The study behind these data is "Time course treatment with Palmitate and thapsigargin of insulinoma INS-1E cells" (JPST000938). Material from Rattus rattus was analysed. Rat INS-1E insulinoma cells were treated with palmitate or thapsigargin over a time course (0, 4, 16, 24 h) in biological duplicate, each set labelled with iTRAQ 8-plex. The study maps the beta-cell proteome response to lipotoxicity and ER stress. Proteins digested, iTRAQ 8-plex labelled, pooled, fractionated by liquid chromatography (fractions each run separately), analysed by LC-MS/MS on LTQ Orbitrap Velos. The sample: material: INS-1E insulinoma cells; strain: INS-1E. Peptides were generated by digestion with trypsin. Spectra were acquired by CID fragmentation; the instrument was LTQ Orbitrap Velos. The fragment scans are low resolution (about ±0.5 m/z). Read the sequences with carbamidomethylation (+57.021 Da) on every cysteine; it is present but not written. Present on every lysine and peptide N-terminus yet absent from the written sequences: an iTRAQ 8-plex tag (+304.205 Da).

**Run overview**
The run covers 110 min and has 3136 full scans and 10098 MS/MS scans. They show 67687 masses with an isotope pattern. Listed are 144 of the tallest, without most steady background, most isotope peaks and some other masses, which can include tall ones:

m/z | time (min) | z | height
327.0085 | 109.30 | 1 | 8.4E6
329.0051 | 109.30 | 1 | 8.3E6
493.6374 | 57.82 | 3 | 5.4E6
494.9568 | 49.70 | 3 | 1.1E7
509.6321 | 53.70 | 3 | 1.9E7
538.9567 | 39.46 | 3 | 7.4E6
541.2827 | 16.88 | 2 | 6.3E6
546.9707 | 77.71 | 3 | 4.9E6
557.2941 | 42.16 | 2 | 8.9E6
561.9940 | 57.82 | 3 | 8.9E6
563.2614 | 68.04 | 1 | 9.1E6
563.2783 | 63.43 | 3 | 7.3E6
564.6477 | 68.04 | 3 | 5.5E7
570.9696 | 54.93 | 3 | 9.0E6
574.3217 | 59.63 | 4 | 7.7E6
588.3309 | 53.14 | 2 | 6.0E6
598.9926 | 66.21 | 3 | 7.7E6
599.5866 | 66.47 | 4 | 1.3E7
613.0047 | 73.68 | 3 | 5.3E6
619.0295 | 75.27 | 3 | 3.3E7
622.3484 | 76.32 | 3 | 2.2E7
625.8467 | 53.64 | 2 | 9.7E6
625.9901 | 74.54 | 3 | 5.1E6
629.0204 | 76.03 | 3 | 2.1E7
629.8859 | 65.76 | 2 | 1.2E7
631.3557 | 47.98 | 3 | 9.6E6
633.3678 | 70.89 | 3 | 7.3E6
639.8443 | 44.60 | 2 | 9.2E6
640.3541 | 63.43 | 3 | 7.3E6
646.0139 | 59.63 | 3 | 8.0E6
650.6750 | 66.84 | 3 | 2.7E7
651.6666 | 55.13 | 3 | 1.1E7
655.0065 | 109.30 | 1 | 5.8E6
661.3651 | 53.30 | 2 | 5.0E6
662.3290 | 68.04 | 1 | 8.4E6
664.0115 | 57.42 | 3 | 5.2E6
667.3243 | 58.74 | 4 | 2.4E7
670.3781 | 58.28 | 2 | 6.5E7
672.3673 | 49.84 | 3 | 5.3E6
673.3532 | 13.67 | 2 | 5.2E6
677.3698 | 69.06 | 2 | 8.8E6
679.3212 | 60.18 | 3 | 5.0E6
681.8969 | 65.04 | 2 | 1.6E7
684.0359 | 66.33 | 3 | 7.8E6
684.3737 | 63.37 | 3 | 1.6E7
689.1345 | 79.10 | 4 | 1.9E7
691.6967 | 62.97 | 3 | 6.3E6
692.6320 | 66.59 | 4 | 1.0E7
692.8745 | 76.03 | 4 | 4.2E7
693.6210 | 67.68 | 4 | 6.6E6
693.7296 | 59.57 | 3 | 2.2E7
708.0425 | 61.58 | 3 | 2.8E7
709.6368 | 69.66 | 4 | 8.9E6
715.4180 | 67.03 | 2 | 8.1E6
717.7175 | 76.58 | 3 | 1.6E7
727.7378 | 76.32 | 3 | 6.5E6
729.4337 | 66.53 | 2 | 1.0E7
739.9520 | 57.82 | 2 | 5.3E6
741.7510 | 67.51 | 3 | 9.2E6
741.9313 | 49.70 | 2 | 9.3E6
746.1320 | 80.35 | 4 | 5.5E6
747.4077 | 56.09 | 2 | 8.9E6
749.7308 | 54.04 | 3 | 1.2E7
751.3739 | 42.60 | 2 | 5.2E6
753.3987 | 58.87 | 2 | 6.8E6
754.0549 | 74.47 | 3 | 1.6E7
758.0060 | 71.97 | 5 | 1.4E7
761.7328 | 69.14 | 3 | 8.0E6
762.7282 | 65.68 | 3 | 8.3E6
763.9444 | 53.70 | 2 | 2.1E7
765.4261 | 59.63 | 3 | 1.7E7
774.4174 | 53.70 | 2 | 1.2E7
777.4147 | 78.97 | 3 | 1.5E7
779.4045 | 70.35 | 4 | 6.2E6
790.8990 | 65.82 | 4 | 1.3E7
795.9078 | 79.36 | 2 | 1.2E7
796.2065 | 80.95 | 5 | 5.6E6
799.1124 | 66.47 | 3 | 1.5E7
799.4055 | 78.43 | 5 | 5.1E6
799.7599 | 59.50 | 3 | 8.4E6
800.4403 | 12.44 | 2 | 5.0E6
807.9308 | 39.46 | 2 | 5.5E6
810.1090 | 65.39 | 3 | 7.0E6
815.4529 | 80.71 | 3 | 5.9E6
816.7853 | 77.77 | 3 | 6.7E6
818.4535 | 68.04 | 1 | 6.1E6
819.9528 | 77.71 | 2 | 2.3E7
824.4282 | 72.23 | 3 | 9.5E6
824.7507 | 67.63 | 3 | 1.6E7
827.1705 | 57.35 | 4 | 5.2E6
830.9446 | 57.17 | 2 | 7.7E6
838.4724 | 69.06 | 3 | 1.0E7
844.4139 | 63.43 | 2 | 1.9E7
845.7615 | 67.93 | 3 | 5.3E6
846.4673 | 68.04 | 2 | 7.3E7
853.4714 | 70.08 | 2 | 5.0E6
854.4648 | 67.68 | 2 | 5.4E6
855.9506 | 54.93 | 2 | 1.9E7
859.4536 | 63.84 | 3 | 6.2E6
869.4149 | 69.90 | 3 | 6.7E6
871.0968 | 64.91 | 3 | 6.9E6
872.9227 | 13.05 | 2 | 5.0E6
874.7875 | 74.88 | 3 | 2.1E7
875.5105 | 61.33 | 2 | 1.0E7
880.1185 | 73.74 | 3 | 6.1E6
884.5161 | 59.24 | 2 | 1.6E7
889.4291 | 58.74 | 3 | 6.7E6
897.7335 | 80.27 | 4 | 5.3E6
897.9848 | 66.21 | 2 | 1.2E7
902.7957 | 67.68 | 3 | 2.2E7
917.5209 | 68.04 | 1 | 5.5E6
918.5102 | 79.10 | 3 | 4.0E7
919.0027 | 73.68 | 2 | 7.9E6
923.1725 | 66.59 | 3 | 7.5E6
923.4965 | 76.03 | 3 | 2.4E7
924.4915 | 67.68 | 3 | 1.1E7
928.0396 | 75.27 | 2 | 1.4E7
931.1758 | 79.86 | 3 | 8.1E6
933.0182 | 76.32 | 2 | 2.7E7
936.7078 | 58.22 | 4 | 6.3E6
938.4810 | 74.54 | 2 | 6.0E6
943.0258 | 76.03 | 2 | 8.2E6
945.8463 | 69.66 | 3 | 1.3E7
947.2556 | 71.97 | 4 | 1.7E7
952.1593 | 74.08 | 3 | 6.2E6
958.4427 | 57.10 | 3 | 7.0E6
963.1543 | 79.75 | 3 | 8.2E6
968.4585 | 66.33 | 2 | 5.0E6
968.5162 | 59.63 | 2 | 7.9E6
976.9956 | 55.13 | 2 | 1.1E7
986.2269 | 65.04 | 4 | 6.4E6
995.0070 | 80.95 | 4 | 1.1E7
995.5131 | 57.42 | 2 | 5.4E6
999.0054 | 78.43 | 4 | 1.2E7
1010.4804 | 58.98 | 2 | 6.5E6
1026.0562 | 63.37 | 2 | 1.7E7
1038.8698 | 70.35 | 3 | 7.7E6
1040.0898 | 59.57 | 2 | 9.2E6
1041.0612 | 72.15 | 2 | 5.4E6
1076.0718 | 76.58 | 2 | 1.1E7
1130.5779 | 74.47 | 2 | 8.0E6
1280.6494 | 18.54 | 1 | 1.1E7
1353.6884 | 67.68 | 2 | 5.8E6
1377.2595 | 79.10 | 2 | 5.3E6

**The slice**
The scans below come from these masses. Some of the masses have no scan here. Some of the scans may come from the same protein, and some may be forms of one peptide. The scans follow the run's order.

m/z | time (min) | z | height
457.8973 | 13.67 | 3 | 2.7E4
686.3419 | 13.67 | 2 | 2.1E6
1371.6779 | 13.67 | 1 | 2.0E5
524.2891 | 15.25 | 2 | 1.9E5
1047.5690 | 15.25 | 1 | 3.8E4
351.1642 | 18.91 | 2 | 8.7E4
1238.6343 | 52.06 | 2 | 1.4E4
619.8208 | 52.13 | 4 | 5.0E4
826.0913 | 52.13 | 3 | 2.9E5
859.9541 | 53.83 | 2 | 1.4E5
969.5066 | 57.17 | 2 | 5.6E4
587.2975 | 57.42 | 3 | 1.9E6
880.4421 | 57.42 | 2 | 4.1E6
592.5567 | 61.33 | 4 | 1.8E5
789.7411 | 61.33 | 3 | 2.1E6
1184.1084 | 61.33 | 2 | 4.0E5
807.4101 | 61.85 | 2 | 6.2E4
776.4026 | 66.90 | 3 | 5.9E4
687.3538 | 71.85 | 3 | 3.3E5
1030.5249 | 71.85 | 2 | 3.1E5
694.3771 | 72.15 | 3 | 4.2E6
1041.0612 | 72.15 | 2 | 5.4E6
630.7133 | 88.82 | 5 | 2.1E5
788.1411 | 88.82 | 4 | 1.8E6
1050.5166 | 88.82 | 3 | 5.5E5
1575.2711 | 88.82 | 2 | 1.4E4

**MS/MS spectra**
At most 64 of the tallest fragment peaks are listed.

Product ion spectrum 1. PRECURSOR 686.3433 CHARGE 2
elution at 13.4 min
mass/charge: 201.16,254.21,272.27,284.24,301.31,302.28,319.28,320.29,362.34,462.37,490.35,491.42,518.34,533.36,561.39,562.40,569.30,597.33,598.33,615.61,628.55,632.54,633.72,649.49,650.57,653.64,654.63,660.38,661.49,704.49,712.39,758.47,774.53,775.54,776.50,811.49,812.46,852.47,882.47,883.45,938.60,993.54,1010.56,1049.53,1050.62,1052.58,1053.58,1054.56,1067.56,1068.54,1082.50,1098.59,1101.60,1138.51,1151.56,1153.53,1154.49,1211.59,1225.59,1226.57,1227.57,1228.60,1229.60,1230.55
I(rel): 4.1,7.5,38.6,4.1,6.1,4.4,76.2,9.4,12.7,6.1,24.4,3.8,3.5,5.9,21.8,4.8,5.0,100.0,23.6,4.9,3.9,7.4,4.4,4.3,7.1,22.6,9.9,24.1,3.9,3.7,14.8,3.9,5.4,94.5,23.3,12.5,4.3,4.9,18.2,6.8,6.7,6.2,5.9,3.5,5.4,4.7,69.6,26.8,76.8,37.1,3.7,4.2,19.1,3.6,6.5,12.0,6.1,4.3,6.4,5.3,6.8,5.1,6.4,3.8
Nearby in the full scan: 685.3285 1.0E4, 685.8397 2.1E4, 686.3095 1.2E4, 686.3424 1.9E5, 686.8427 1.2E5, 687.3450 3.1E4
Ion assignments: 319.28 = y3 | 597.33 = y5 | 712.39 = y6 | 811.49 = y7 | 882.47 = y8 | 1010.56 = y9 | 362.34 = b1 | 490.35 = b2 | 561.39 = b3 | 660.38 = b4 | 775.54 = b5 | 938.60 = b6 | 1053.58 = b7 | 301.31 = y3-H2O | 993.54 = y9-NH3 | 758.47 = b5-NH3 | 462.37 = a2 | 533.36 = a3 | 632.54 = a4 | 491.42 = b2 M+1 | 562.40 = b3 M+1 | 598.33 = y5 M+1 | 661.49 = b4 M+1 | 776.50 = b5 M+1 | 812.46 = y7 M+1 | 883.45 = y8 M+1 | 1054.56 = b7 M+1
Proposed sequence: GQAVDYDGSR (99%)
From: Protein disulfide-isomerase A4 (Pdia4, A6K0C9, Rattus norvegicus)

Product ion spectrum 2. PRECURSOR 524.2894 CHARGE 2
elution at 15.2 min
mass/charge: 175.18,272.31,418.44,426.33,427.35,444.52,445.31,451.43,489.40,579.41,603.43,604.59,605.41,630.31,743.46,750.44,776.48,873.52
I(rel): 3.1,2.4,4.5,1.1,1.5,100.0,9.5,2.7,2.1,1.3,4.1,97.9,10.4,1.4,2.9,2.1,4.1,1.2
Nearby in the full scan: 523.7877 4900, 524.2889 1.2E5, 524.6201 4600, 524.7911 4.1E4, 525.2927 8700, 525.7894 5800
Ion assignments: 175.18 = y1 | 444.52 = y4 | 630.31 = y6 | 418.44 = b1 | 489.40 = b2 | 604.59 = b3 | 873.52 = b6 | 272.31 = y2-H2O | 426.33 = y4-H2O | 605.41 = b3 M+1
Proposed sequence: LADPGDR (90%)
From: Phospholipid scramblase 3 (Plscr3, Q6QBQ4, Rattus norvegicus)

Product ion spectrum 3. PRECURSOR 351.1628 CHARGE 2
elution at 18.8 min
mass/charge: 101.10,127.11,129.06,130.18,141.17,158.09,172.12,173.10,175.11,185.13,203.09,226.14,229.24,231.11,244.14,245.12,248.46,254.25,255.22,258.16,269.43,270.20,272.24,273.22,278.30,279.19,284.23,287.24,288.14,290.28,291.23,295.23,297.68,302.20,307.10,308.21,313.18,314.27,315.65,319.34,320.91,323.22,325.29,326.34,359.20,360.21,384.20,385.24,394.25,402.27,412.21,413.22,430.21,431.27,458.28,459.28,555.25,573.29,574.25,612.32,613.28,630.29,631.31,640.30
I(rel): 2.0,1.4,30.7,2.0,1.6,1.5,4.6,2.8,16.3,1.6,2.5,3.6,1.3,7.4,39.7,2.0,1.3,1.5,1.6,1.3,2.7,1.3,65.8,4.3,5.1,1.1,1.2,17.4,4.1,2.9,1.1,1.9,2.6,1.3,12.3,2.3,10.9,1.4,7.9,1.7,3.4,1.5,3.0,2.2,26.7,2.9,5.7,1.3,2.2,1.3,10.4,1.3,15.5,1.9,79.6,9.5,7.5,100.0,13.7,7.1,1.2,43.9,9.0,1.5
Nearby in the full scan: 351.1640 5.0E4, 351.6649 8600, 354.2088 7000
Ion assignments: no assignments
Proposed sequence: unidentified

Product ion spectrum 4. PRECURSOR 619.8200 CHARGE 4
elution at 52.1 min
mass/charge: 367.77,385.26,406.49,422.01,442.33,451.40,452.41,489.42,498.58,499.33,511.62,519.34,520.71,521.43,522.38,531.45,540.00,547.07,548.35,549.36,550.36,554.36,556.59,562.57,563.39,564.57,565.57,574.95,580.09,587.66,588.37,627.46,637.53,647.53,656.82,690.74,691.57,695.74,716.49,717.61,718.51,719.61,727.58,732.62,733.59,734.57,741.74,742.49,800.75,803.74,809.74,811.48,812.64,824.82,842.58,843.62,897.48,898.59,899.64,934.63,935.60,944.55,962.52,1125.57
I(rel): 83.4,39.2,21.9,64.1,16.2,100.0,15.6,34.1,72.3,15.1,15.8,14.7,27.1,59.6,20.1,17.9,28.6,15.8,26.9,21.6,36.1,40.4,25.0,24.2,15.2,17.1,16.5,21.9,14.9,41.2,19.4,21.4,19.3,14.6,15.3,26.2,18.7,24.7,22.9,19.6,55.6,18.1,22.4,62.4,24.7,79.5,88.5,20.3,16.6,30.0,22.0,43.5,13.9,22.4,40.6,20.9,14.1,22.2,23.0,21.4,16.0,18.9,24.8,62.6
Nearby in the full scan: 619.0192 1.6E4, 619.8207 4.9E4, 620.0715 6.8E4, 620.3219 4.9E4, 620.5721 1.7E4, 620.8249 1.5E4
Ion assignments: 627.46 = y5 | 811.48 = y7 | 898.59 = y8 | 519.34 = b2 | 727.58 = b4 | 842.58 = b5 | 422.01 = b5^2+ | 690.74 = b11^2+ | 741.74 = b12^2+ | 406.49 = y7^2+ or b1 | 498.58 = y9^2+ or b7^2+ | 812.64 = y7 M+1 | 843.62 = b5 M+1
Proposed sequence: TLHADPGDDPGTPSPSPEIIR (99%)
From: Gem-interacting protein (Gmip, D3ZA46, Rattus norvegicus)

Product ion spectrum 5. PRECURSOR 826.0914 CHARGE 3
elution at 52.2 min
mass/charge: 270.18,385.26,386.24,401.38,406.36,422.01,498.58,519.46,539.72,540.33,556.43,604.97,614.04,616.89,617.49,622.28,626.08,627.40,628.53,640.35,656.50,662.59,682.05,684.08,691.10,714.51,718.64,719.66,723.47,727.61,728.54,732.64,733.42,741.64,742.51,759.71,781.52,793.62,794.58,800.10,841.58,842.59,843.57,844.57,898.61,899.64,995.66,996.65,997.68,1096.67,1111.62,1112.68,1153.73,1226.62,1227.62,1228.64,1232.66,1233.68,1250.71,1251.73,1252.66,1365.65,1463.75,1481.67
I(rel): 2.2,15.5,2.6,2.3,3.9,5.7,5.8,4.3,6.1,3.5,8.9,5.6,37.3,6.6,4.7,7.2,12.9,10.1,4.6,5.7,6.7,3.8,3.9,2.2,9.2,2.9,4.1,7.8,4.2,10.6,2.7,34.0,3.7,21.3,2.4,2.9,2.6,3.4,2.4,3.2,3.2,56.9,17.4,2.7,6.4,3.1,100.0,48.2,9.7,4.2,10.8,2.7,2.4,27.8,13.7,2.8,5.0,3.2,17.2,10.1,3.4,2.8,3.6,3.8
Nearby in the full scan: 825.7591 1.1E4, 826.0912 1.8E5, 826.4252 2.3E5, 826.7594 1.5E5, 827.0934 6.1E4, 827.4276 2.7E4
Same neutral mass as scan 4, in a different charge state and at about the same time. The peaks in common include that scan's b2, b4, b5, b5^2+, b11^2+, b12^2+, y5 and y8.
Ion assignments: 401.38 = y3 | 627.40 = y5 | 714.51 = y6 | 898.61 = y8 | 995.66 = y9 | 1096.67 = y10 | 1153.73 = y11 | 1250.71 = y12 | 626.08 = y12^2+ | 1365.65 = y13 | 406.36 = b1 | 519.46 = b2 | 656.50 = b3 | 727.61 = b4 | 842.59 = b5 | 422.01 = b5^2+ | 1111.62 = b8 | 556.43 = b8^2+ | 1226.62 = b9 | 614.04 = b9^2+ | 662.59 = b10^2+ | 691.10 = b11^2+ | 1481.67 = b12 | 741.64 = b12^2+ | 793.62 = y7-H2O | 616.89 = y12-H2O^2+ | 732.64 = b12-H2O^2+ or y14-NH3^2+ | 728.54 = b4 M+1 | 843.57 = b5 M+1 | 899.64 = y8 M+1 | 1112.68 = b8 M+1 | 1227.62 = b9 M+1 | 1251.73 = y12 M+1
Proposed sequence: TLHADPGDDPGTPSPSPEIIR (99%)
From: Gem-interacting protein (Gmip, D3ZA46, Rattus norvegicus)

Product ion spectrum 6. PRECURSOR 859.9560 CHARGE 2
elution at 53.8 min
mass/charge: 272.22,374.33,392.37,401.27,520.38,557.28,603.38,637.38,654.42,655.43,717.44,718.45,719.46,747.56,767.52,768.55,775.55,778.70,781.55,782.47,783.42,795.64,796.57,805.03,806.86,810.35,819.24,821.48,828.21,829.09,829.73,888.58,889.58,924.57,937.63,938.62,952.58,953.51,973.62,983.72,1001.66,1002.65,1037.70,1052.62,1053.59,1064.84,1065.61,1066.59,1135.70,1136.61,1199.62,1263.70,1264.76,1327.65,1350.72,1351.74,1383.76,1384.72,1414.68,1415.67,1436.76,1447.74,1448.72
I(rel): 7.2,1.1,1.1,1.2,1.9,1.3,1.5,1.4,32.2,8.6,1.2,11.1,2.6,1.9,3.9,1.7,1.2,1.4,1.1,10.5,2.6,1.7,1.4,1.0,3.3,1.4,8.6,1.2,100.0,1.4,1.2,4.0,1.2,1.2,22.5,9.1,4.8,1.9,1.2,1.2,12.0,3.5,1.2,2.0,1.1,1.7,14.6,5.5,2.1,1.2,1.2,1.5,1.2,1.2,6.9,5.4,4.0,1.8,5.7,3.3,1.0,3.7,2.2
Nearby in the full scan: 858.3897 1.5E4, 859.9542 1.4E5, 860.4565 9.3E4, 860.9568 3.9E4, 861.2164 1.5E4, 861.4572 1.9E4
Ion assignments: 272.22 = y2 | 401.27 = y3 | 654.42 = y6 | 767.52 = y7 | 937.63 = y9 | 1052.62 = y10 | 782.47 = b4 | 952.58 = b6 | 1065.61 = b7 | 1447.74 = b11 | 655.43 = y6 M+1 | 768.55 = y7 M+1 | 783.42 = b4 M+1 | 938.62 = y9 M+1 | 953.51 = b6 M+1 | 1053.59 = y10 M+1 | 1066.59 = b7 M+1 | 1448.72 = b11 M+1
Proposed sequence: SQM(ox)DGLIPGVEPR (99%)
From: Nucleolar protein 58 (Nop58, Q9QZ86, Rattus norvegicus)

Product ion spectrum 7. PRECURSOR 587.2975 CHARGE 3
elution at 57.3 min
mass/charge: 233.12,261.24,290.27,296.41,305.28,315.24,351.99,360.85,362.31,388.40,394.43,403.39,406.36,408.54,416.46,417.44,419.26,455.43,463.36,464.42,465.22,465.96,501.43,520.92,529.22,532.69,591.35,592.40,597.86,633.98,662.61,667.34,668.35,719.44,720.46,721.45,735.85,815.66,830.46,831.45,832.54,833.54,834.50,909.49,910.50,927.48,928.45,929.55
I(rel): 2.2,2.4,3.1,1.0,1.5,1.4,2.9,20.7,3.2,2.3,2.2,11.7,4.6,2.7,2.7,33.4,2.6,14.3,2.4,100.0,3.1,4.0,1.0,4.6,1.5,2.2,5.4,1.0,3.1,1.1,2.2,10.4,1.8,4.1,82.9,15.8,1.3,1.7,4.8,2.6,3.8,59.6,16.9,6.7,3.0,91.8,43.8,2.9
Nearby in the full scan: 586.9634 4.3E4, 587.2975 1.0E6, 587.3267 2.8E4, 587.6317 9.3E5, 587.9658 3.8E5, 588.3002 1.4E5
Ion assignments: 290.27 = y2 | 419.26 = y3 | 667.34 = y5 | 830.46 = y6 | 927.48 = y7 | 464.42 = y7^2+ | 520.92 = y8^2+ | 406.36 = b1 | 463.36 = b2 | 591.35 = b3 | 720.46 = b4 | 360.85 = b4^2+ | 833.54 = b5 | 417.44 = b5^2+ | 465.96 = b6^2+ | 597.86 = b8^2+ | 909.49 = y7-H2O | 455.43 = y7-H2O^2+ | 592.40 = b3 M+1 | 668.35 = y5 M+1 | 721.45 = b4 M+1 | 831.45 = y6 M+1 | 834.50 = b5 M+1 | 928.45 = y7 M+1
Proposed sequence: TGQEIPYTFEDR (99%)
From: Serine hydroxymethyltransferase (Shmt2, A6HQW0, Rattus norvegicus)

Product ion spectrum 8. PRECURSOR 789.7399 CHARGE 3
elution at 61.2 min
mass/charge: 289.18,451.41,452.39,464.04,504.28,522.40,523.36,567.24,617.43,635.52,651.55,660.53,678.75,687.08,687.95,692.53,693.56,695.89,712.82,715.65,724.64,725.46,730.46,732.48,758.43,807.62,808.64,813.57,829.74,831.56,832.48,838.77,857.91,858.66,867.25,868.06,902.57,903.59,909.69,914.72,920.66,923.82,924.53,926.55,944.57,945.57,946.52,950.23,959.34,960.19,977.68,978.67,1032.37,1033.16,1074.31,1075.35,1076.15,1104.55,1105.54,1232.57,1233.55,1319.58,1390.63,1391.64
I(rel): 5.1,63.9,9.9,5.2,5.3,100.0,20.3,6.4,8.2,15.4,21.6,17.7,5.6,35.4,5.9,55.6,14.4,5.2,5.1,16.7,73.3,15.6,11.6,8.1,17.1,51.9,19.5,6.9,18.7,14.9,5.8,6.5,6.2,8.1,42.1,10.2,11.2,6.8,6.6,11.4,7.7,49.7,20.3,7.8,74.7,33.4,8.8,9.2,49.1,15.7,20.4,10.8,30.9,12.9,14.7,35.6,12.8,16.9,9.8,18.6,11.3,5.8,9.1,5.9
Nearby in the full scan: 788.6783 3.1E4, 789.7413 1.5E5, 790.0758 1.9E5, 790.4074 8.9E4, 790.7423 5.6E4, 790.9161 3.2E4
Ion assignments: 451.41 = y1 | 522.40 = y2 | 635.52 = y3 | 692.53 = y4 | 807.62 = y5 | 920.66 = y6 | 977.68 = y7 | 567.24 = b2 | 730.46 = b3 | 831.56 = b4 | 944.57 = b5 | 1104.55 = b6 | 1232.57 = b7 | 1319.58 = b8 | 660.53 = b8^2+ | 1390.63 = b9 | 695.89 = b9^2+ | 724.64 = b10^2+ | 867.25 = b13^2+ | 923.82 = b14^2+ | 959.34 = b15^2+ | 902.57 = y6-H2O | 813.57 = b4-H2O | 926.55 = b5-H2O | 651.55 = b8-H2O^2+ | 687.08 = b9-H2O^2+ | 715.65 = b10-H2O^2+ | 857.91 = b13-H2O^2+ | 914.72 = b14-H2O^2+ | 950.23 = b15-H2O^2+ | 452.39 = y1 M+1 | 523.36 = y2 M+1 | 693.56 = y4 M+1 | 808.64 = y5 M+1 | 832.48 = b4 M+1 | 945.57 = b5 M+1 | 978.67 = y7 M+1 | 1105.54 = b6 M+1 | 1233.55 = b7 M+1 | 1391.64 = b9 M+1
Proposed sequence: DM(ox)YTICQSAGLDGLAK (99%)
From: SPT6 homolog, histone chaperone and transcription elongation factor (Supt6h, F1LR36, Rattus norvegicus)

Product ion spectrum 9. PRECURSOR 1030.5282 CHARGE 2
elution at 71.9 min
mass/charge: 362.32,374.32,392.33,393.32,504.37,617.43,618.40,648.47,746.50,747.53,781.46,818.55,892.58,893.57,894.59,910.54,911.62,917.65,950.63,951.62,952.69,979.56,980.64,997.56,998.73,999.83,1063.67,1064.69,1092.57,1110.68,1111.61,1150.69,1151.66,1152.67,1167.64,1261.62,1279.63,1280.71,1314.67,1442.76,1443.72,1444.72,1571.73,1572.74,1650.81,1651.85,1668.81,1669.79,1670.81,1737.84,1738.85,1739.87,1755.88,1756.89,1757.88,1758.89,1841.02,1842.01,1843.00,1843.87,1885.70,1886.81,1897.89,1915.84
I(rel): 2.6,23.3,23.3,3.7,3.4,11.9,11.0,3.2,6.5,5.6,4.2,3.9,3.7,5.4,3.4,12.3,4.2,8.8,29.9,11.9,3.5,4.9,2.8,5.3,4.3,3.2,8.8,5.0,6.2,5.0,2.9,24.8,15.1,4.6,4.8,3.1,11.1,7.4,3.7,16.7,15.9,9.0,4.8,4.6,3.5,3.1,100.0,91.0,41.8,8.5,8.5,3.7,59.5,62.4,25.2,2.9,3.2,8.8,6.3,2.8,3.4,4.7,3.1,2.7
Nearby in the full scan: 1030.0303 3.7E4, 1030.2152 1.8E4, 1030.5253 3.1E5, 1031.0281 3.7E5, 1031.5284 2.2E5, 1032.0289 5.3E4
Ion assignments: 504.37 = y4 | 617.43 = y5 | 746.50 = y6 | 893.57 = y7 | 950.63 = y8 | 1063.67 = y9 | 1150.69 = y10 | 1279.63 = y11 | 1442.76 = y12 | 1571.73 = y13 | 1668.81 = y14 | 392.33 = b1 | 618.40 = b3 | 781.46 = b4 | 910.54 = b5 | 997.56 = b6 | 1110.68 = b7 | 1167.64 = b8 | 1314.67 = b9 | 1261.62 = y11-H2O | 1650.81 = y14-H2O | 892.58 = b5-H2O | 979.56 = b6-H2O | 1092.57 = b7-H2O | 393.32 = b1 M+1 | 894.59 = y7 M+1 | 911.62 = b5 M+1 | 951.62 = y8 M+1 | 980.64 = b6-H2O M+1 | 998.73 = b6 M+1 | 1064.69 = y9 M+1 | 1111.61 = b7 M+1 | 1151.66 = y10 M+1 | 1280.71 = y11 M+1 | 1572.74 = y13 M+1 | 1669.79 = y14 M+1
Proposed sequence: SPEYESLGFELTVER (99%)
From: Cytosolic purine 5'-nucleotidase (Nt5c2, D3ZMY7, Rattus norvegicus)

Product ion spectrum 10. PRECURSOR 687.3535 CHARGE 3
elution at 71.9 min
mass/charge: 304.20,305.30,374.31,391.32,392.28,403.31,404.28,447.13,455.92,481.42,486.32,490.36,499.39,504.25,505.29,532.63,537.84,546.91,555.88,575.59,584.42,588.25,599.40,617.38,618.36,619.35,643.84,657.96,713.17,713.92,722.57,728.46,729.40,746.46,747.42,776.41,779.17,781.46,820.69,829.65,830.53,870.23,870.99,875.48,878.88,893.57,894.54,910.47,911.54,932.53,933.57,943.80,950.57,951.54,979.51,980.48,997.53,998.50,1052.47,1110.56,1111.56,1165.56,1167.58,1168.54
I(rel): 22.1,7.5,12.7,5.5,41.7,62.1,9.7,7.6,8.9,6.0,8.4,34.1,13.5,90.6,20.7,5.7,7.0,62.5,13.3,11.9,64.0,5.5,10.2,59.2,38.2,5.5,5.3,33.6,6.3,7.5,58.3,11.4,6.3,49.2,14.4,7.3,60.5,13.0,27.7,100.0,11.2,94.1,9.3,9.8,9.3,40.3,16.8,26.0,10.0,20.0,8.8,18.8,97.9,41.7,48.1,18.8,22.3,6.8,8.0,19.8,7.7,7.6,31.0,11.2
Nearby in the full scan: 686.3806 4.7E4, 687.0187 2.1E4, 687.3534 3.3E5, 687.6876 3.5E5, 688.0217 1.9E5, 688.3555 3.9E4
Same neutral mass as scan 9, in a different charge state and at about the same time. Recurring here: scan 9's b6, b7, b8, y4, y5, y6, y7 and y8.
Ion assignments: 304.20 = y2 | 403.31 = y3 | 504.25 = y4 | 617.38 = y5 | 746.46 = y6 | 893.57 = y7 | 447.13 = y7^2+ | 950.57 = y8 | 532.63 = y9^2+ | 392.28 = b1 | 781.46 = b4 | 391.32 = b4^2+ | 910.47 = b5 | 455.92 = b5^2+ | 997.53 = b6 | 499.39 = b6^2+ | 1110.56 = b7 | 555.88 = b7^2+ | 1167.58 = b8 | 584.42 = b8^2+ | 657.96 = b9^2+ | 722.57 = b10^2+ | 779.17 = b11^2+ | 829.65 = b12^2+ | 878.88 = b13^2+ | 943.80 = b14^2+ | 486.32 = y4-H2O | 599.40 = y5-H2O | 728.46 = y6-H2O | 875.48 = y7-H2O | 932.53 = y8-H2O | 979.51 = b6-H2O | 546.91 = b7-H2O^2+ | 820.69 = b12-H2O^2+ | 870.23 = b13-H2O^2+ | 404.28 = y3 M+1 | 505.29 = y4 M+1 | 747.42 = y6 M+1 | 894.54 = y7 M+1 | 911.54 = b5 M+1 | 933.57 = y8-H2O M+1 | 951.54 = y8 M+1 | 980.48 = b6-H2O M+1 | 998.50 = b6 M+1 | 1111.56 = b7 M+1 | 1168.54 = b8 M+1
Proposed sequence: SPEYESLGFELTVER (99%)
From: Cytosolic purine 5'-nucleotidase (Nt5c2, D3ZMY7, Rattus norvegicus)

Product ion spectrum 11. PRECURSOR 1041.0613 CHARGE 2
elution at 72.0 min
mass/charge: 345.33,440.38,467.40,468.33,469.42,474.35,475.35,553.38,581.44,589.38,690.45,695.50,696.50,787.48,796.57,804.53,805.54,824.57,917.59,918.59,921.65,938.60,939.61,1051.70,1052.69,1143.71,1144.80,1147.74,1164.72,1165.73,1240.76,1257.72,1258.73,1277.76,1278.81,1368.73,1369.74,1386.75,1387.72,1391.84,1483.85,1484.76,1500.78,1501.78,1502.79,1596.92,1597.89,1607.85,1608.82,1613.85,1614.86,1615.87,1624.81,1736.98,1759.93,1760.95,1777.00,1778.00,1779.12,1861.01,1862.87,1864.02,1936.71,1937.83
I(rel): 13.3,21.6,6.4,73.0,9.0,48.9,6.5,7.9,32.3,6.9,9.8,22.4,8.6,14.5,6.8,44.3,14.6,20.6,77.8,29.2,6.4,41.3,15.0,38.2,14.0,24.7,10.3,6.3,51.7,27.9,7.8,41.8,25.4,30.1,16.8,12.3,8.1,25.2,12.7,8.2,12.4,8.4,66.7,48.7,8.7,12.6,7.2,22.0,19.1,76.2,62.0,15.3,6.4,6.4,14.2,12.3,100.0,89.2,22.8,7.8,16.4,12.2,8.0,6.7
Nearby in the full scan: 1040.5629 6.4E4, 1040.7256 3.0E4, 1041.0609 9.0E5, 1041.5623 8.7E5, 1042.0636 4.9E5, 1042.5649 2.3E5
Ion assignments: 345.33 = y3 | 474.35 = y4 | 589.38 = y5 | 690.45 = y6 | 804.53 = y7 | 917.59 = y8 | 1143.71 = y10 | 1257.72 = y11 | 1386.75 = y12 | 1500.78 = y13 | 1613.85 = y14 | 468.33 = b1 | 581.44 = b2 | 695.50 = b3 | 824.57 = b4 | 938.60 = b5 | 1051.70 = b6 | 1164.72 = b7 | 1277.76 = b8 | 1391.84 = b9 | 1607.85 = b11 | 1736.98 = b12 | 787.48 = y7-NH3 | 1240.76 = y11-NH3 | 1368.73 = y12-H2O | 1483.85 = y13-NH3 | 1596.92 = y14-NH3 | 921.65 = b5-NH3 | 1147.74 = b7-NH3 | 440.38 = a1 | 553.38 = a2 | 796.57 = a4 | 469.42 = b1 M+1 | 475.35 = y4 M+1 | 696.50 = b3 M+1 | 805.54 = y7 M+1 | 918.59 = y8 M+1 | 939.61 = b5 M+1 | 1052.69 = b6 M+1 | 1144.80 = y10 M+1 | 1165.73 = b7 M+1 | 1258.73 = y11 M+1 | 1278.81 = b8 M+1 | 1387.72 = y12 M+1 | 1484.76 = y13-NH3 M+1 | 1501.78 = y13 M+1 | 1597.89 = y14-NH3 M+1 | 1608.82 = b11 M+1 | 1614.86 = y14 M+1
Proposed sequence: YINENLIINTDELGR (99%)
From: T-complex protein 1 subunit alpha (Tcp1, P28480, Rattus norvegicus)

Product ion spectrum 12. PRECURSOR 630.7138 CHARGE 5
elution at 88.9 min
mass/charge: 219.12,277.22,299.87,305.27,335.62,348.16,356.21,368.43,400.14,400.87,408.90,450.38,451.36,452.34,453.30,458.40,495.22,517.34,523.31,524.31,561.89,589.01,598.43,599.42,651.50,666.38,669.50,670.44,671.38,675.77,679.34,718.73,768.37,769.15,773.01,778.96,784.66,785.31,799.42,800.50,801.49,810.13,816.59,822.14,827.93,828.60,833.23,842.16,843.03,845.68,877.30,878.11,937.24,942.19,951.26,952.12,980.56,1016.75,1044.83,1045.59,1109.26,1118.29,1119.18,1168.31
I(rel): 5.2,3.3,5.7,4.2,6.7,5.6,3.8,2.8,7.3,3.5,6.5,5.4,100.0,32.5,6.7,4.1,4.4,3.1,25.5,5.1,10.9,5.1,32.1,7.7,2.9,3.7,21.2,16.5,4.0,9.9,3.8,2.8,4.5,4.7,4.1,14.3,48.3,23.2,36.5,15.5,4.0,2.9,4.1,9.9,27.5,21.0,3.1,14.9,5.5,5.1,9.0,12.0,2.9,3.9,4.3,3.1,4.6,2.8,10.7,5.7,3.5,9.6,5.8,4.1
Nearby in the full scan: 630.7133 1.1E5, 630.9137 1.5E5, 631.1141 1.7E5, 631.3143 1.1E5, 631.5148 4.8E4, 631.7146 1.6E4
Ion assignments: 451.36 = y1 | 598.43 = y2 | 669.50 = y3 | 816.59 = y4 | 408.90 = y4^2+ | 458.40 = y5^2+ | 784.66 = y17^3+ | 523.31 = b2 | 799.42 = b4 | 1044.83 = b15^2+ | 1118.29 = b16^2+ | 524.31 = b2 M+1 | 599.42 = y2 M+1 | 800.50 = b4 M+1
Proposed sequence: FAM(ox)EPEEFDSDALREFVM(ox)AFK (99%)
From: Protein disulfide-isomerase A4 (Pdia4, A6K0C9, Rattus norvegicus)

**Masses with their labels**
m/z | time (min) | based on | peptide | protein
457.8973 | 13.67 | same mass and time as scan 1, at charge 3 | GQAVDYDGSR | Pdia4
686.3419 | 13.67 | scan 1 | GQAVDYDGSR | Pdia4
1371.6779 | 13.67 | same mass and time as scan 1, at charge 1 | GQAVDYDGSR | Pdia4
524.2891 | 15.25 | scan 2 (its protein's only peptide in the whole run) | LADPGDR | Plscr3 (rests on one peptide)
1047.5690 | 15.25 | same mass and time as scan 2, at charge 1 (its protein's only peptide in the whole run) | LADPGDR | Plscr3 (rests on one peptide)
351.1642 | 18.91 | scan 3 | unknown | -
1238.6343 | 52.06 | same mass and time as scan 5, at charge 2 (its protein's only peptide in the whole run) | TLHADPGDDPGTPSPSPEIIR | Gmip (rests on one peptide)
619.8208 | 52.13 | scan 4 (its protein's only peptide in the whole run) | TLHADPGDDPGTPSPSPEIIR | Gmip (rests on one peptide)
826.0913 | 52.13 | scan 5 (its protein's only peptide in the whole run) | TLHADPGDDPGTPSPSPEIIR | Gmip (rests on one peptide)
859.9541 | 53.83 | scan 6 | SQM(ox)DGLIPGVEPR | Nop58
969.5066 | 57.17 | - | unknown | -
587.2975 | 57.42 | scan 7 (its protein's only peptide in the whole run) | TGQEIPYTFEDR | Shmt2 (rests on one peptide)
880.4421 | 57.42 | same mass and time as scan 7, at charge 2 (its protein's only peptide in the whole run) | TGQEIPYTFEDR | Shmt2 (rests on one peptide)
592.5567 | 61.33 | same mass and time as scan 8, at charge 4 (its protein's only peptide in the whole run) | DM(ox)YTICQSAGLDGLAK | Supt6h (rests on one peptide)
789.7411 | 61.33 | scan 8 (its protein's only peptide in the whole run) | DM(ox)YTICQSAGLDGLAK | Supt6h (rests on one peptide)
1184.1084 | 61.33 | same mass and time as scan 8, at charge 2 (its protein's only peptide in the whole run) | DM(ox)YTICQSAGLDGLAK | Supt6h (rests on one peptide)
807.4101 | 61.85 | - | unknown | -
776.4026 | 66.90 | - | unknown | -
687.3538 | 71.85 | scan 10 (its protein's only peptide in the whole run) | SPEYESLGFELTVER | Nt5c2 (rests on one peptide)
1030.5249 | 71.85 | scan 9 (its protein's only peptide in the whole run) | SPEYESLGFELTVER | Nt5c2 (rests on one peptide)
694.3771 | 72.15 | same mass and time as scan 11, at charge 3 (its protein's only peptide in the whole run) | YINENLIINTDELGR | Tcp1 (rests on one peptide)
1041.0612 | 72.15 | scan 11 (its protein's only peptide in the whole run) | YINENLIINTDELGR | Tcp1 (rests on one peptide)
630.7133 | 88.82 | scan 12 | FAM(ox)EPEEFDSDALREFVM(ox)AFK | Pdia4
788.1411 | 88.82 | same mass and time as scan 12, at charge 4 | FAM(ox)EPEEFDSDALREFVM(ox)AFK | Pdia4
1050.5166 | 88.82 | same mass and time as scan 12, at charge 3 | FAM(ox)EPEEFDSDALREFVM(ox)AFK | Pdia4
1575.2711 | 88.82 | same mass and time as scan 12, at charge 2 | FAM(ox)EPEEFDSDALREFVM(ox)AFK | Pdia4

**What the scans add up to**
- Scans 1 and 12: 2 peptides of Protein disulfide-isomerase A4 (Pdia4, A6K0C9, Rattus norvegicus). These scans cover residues 144-153 and 484-504 of its 643 residues.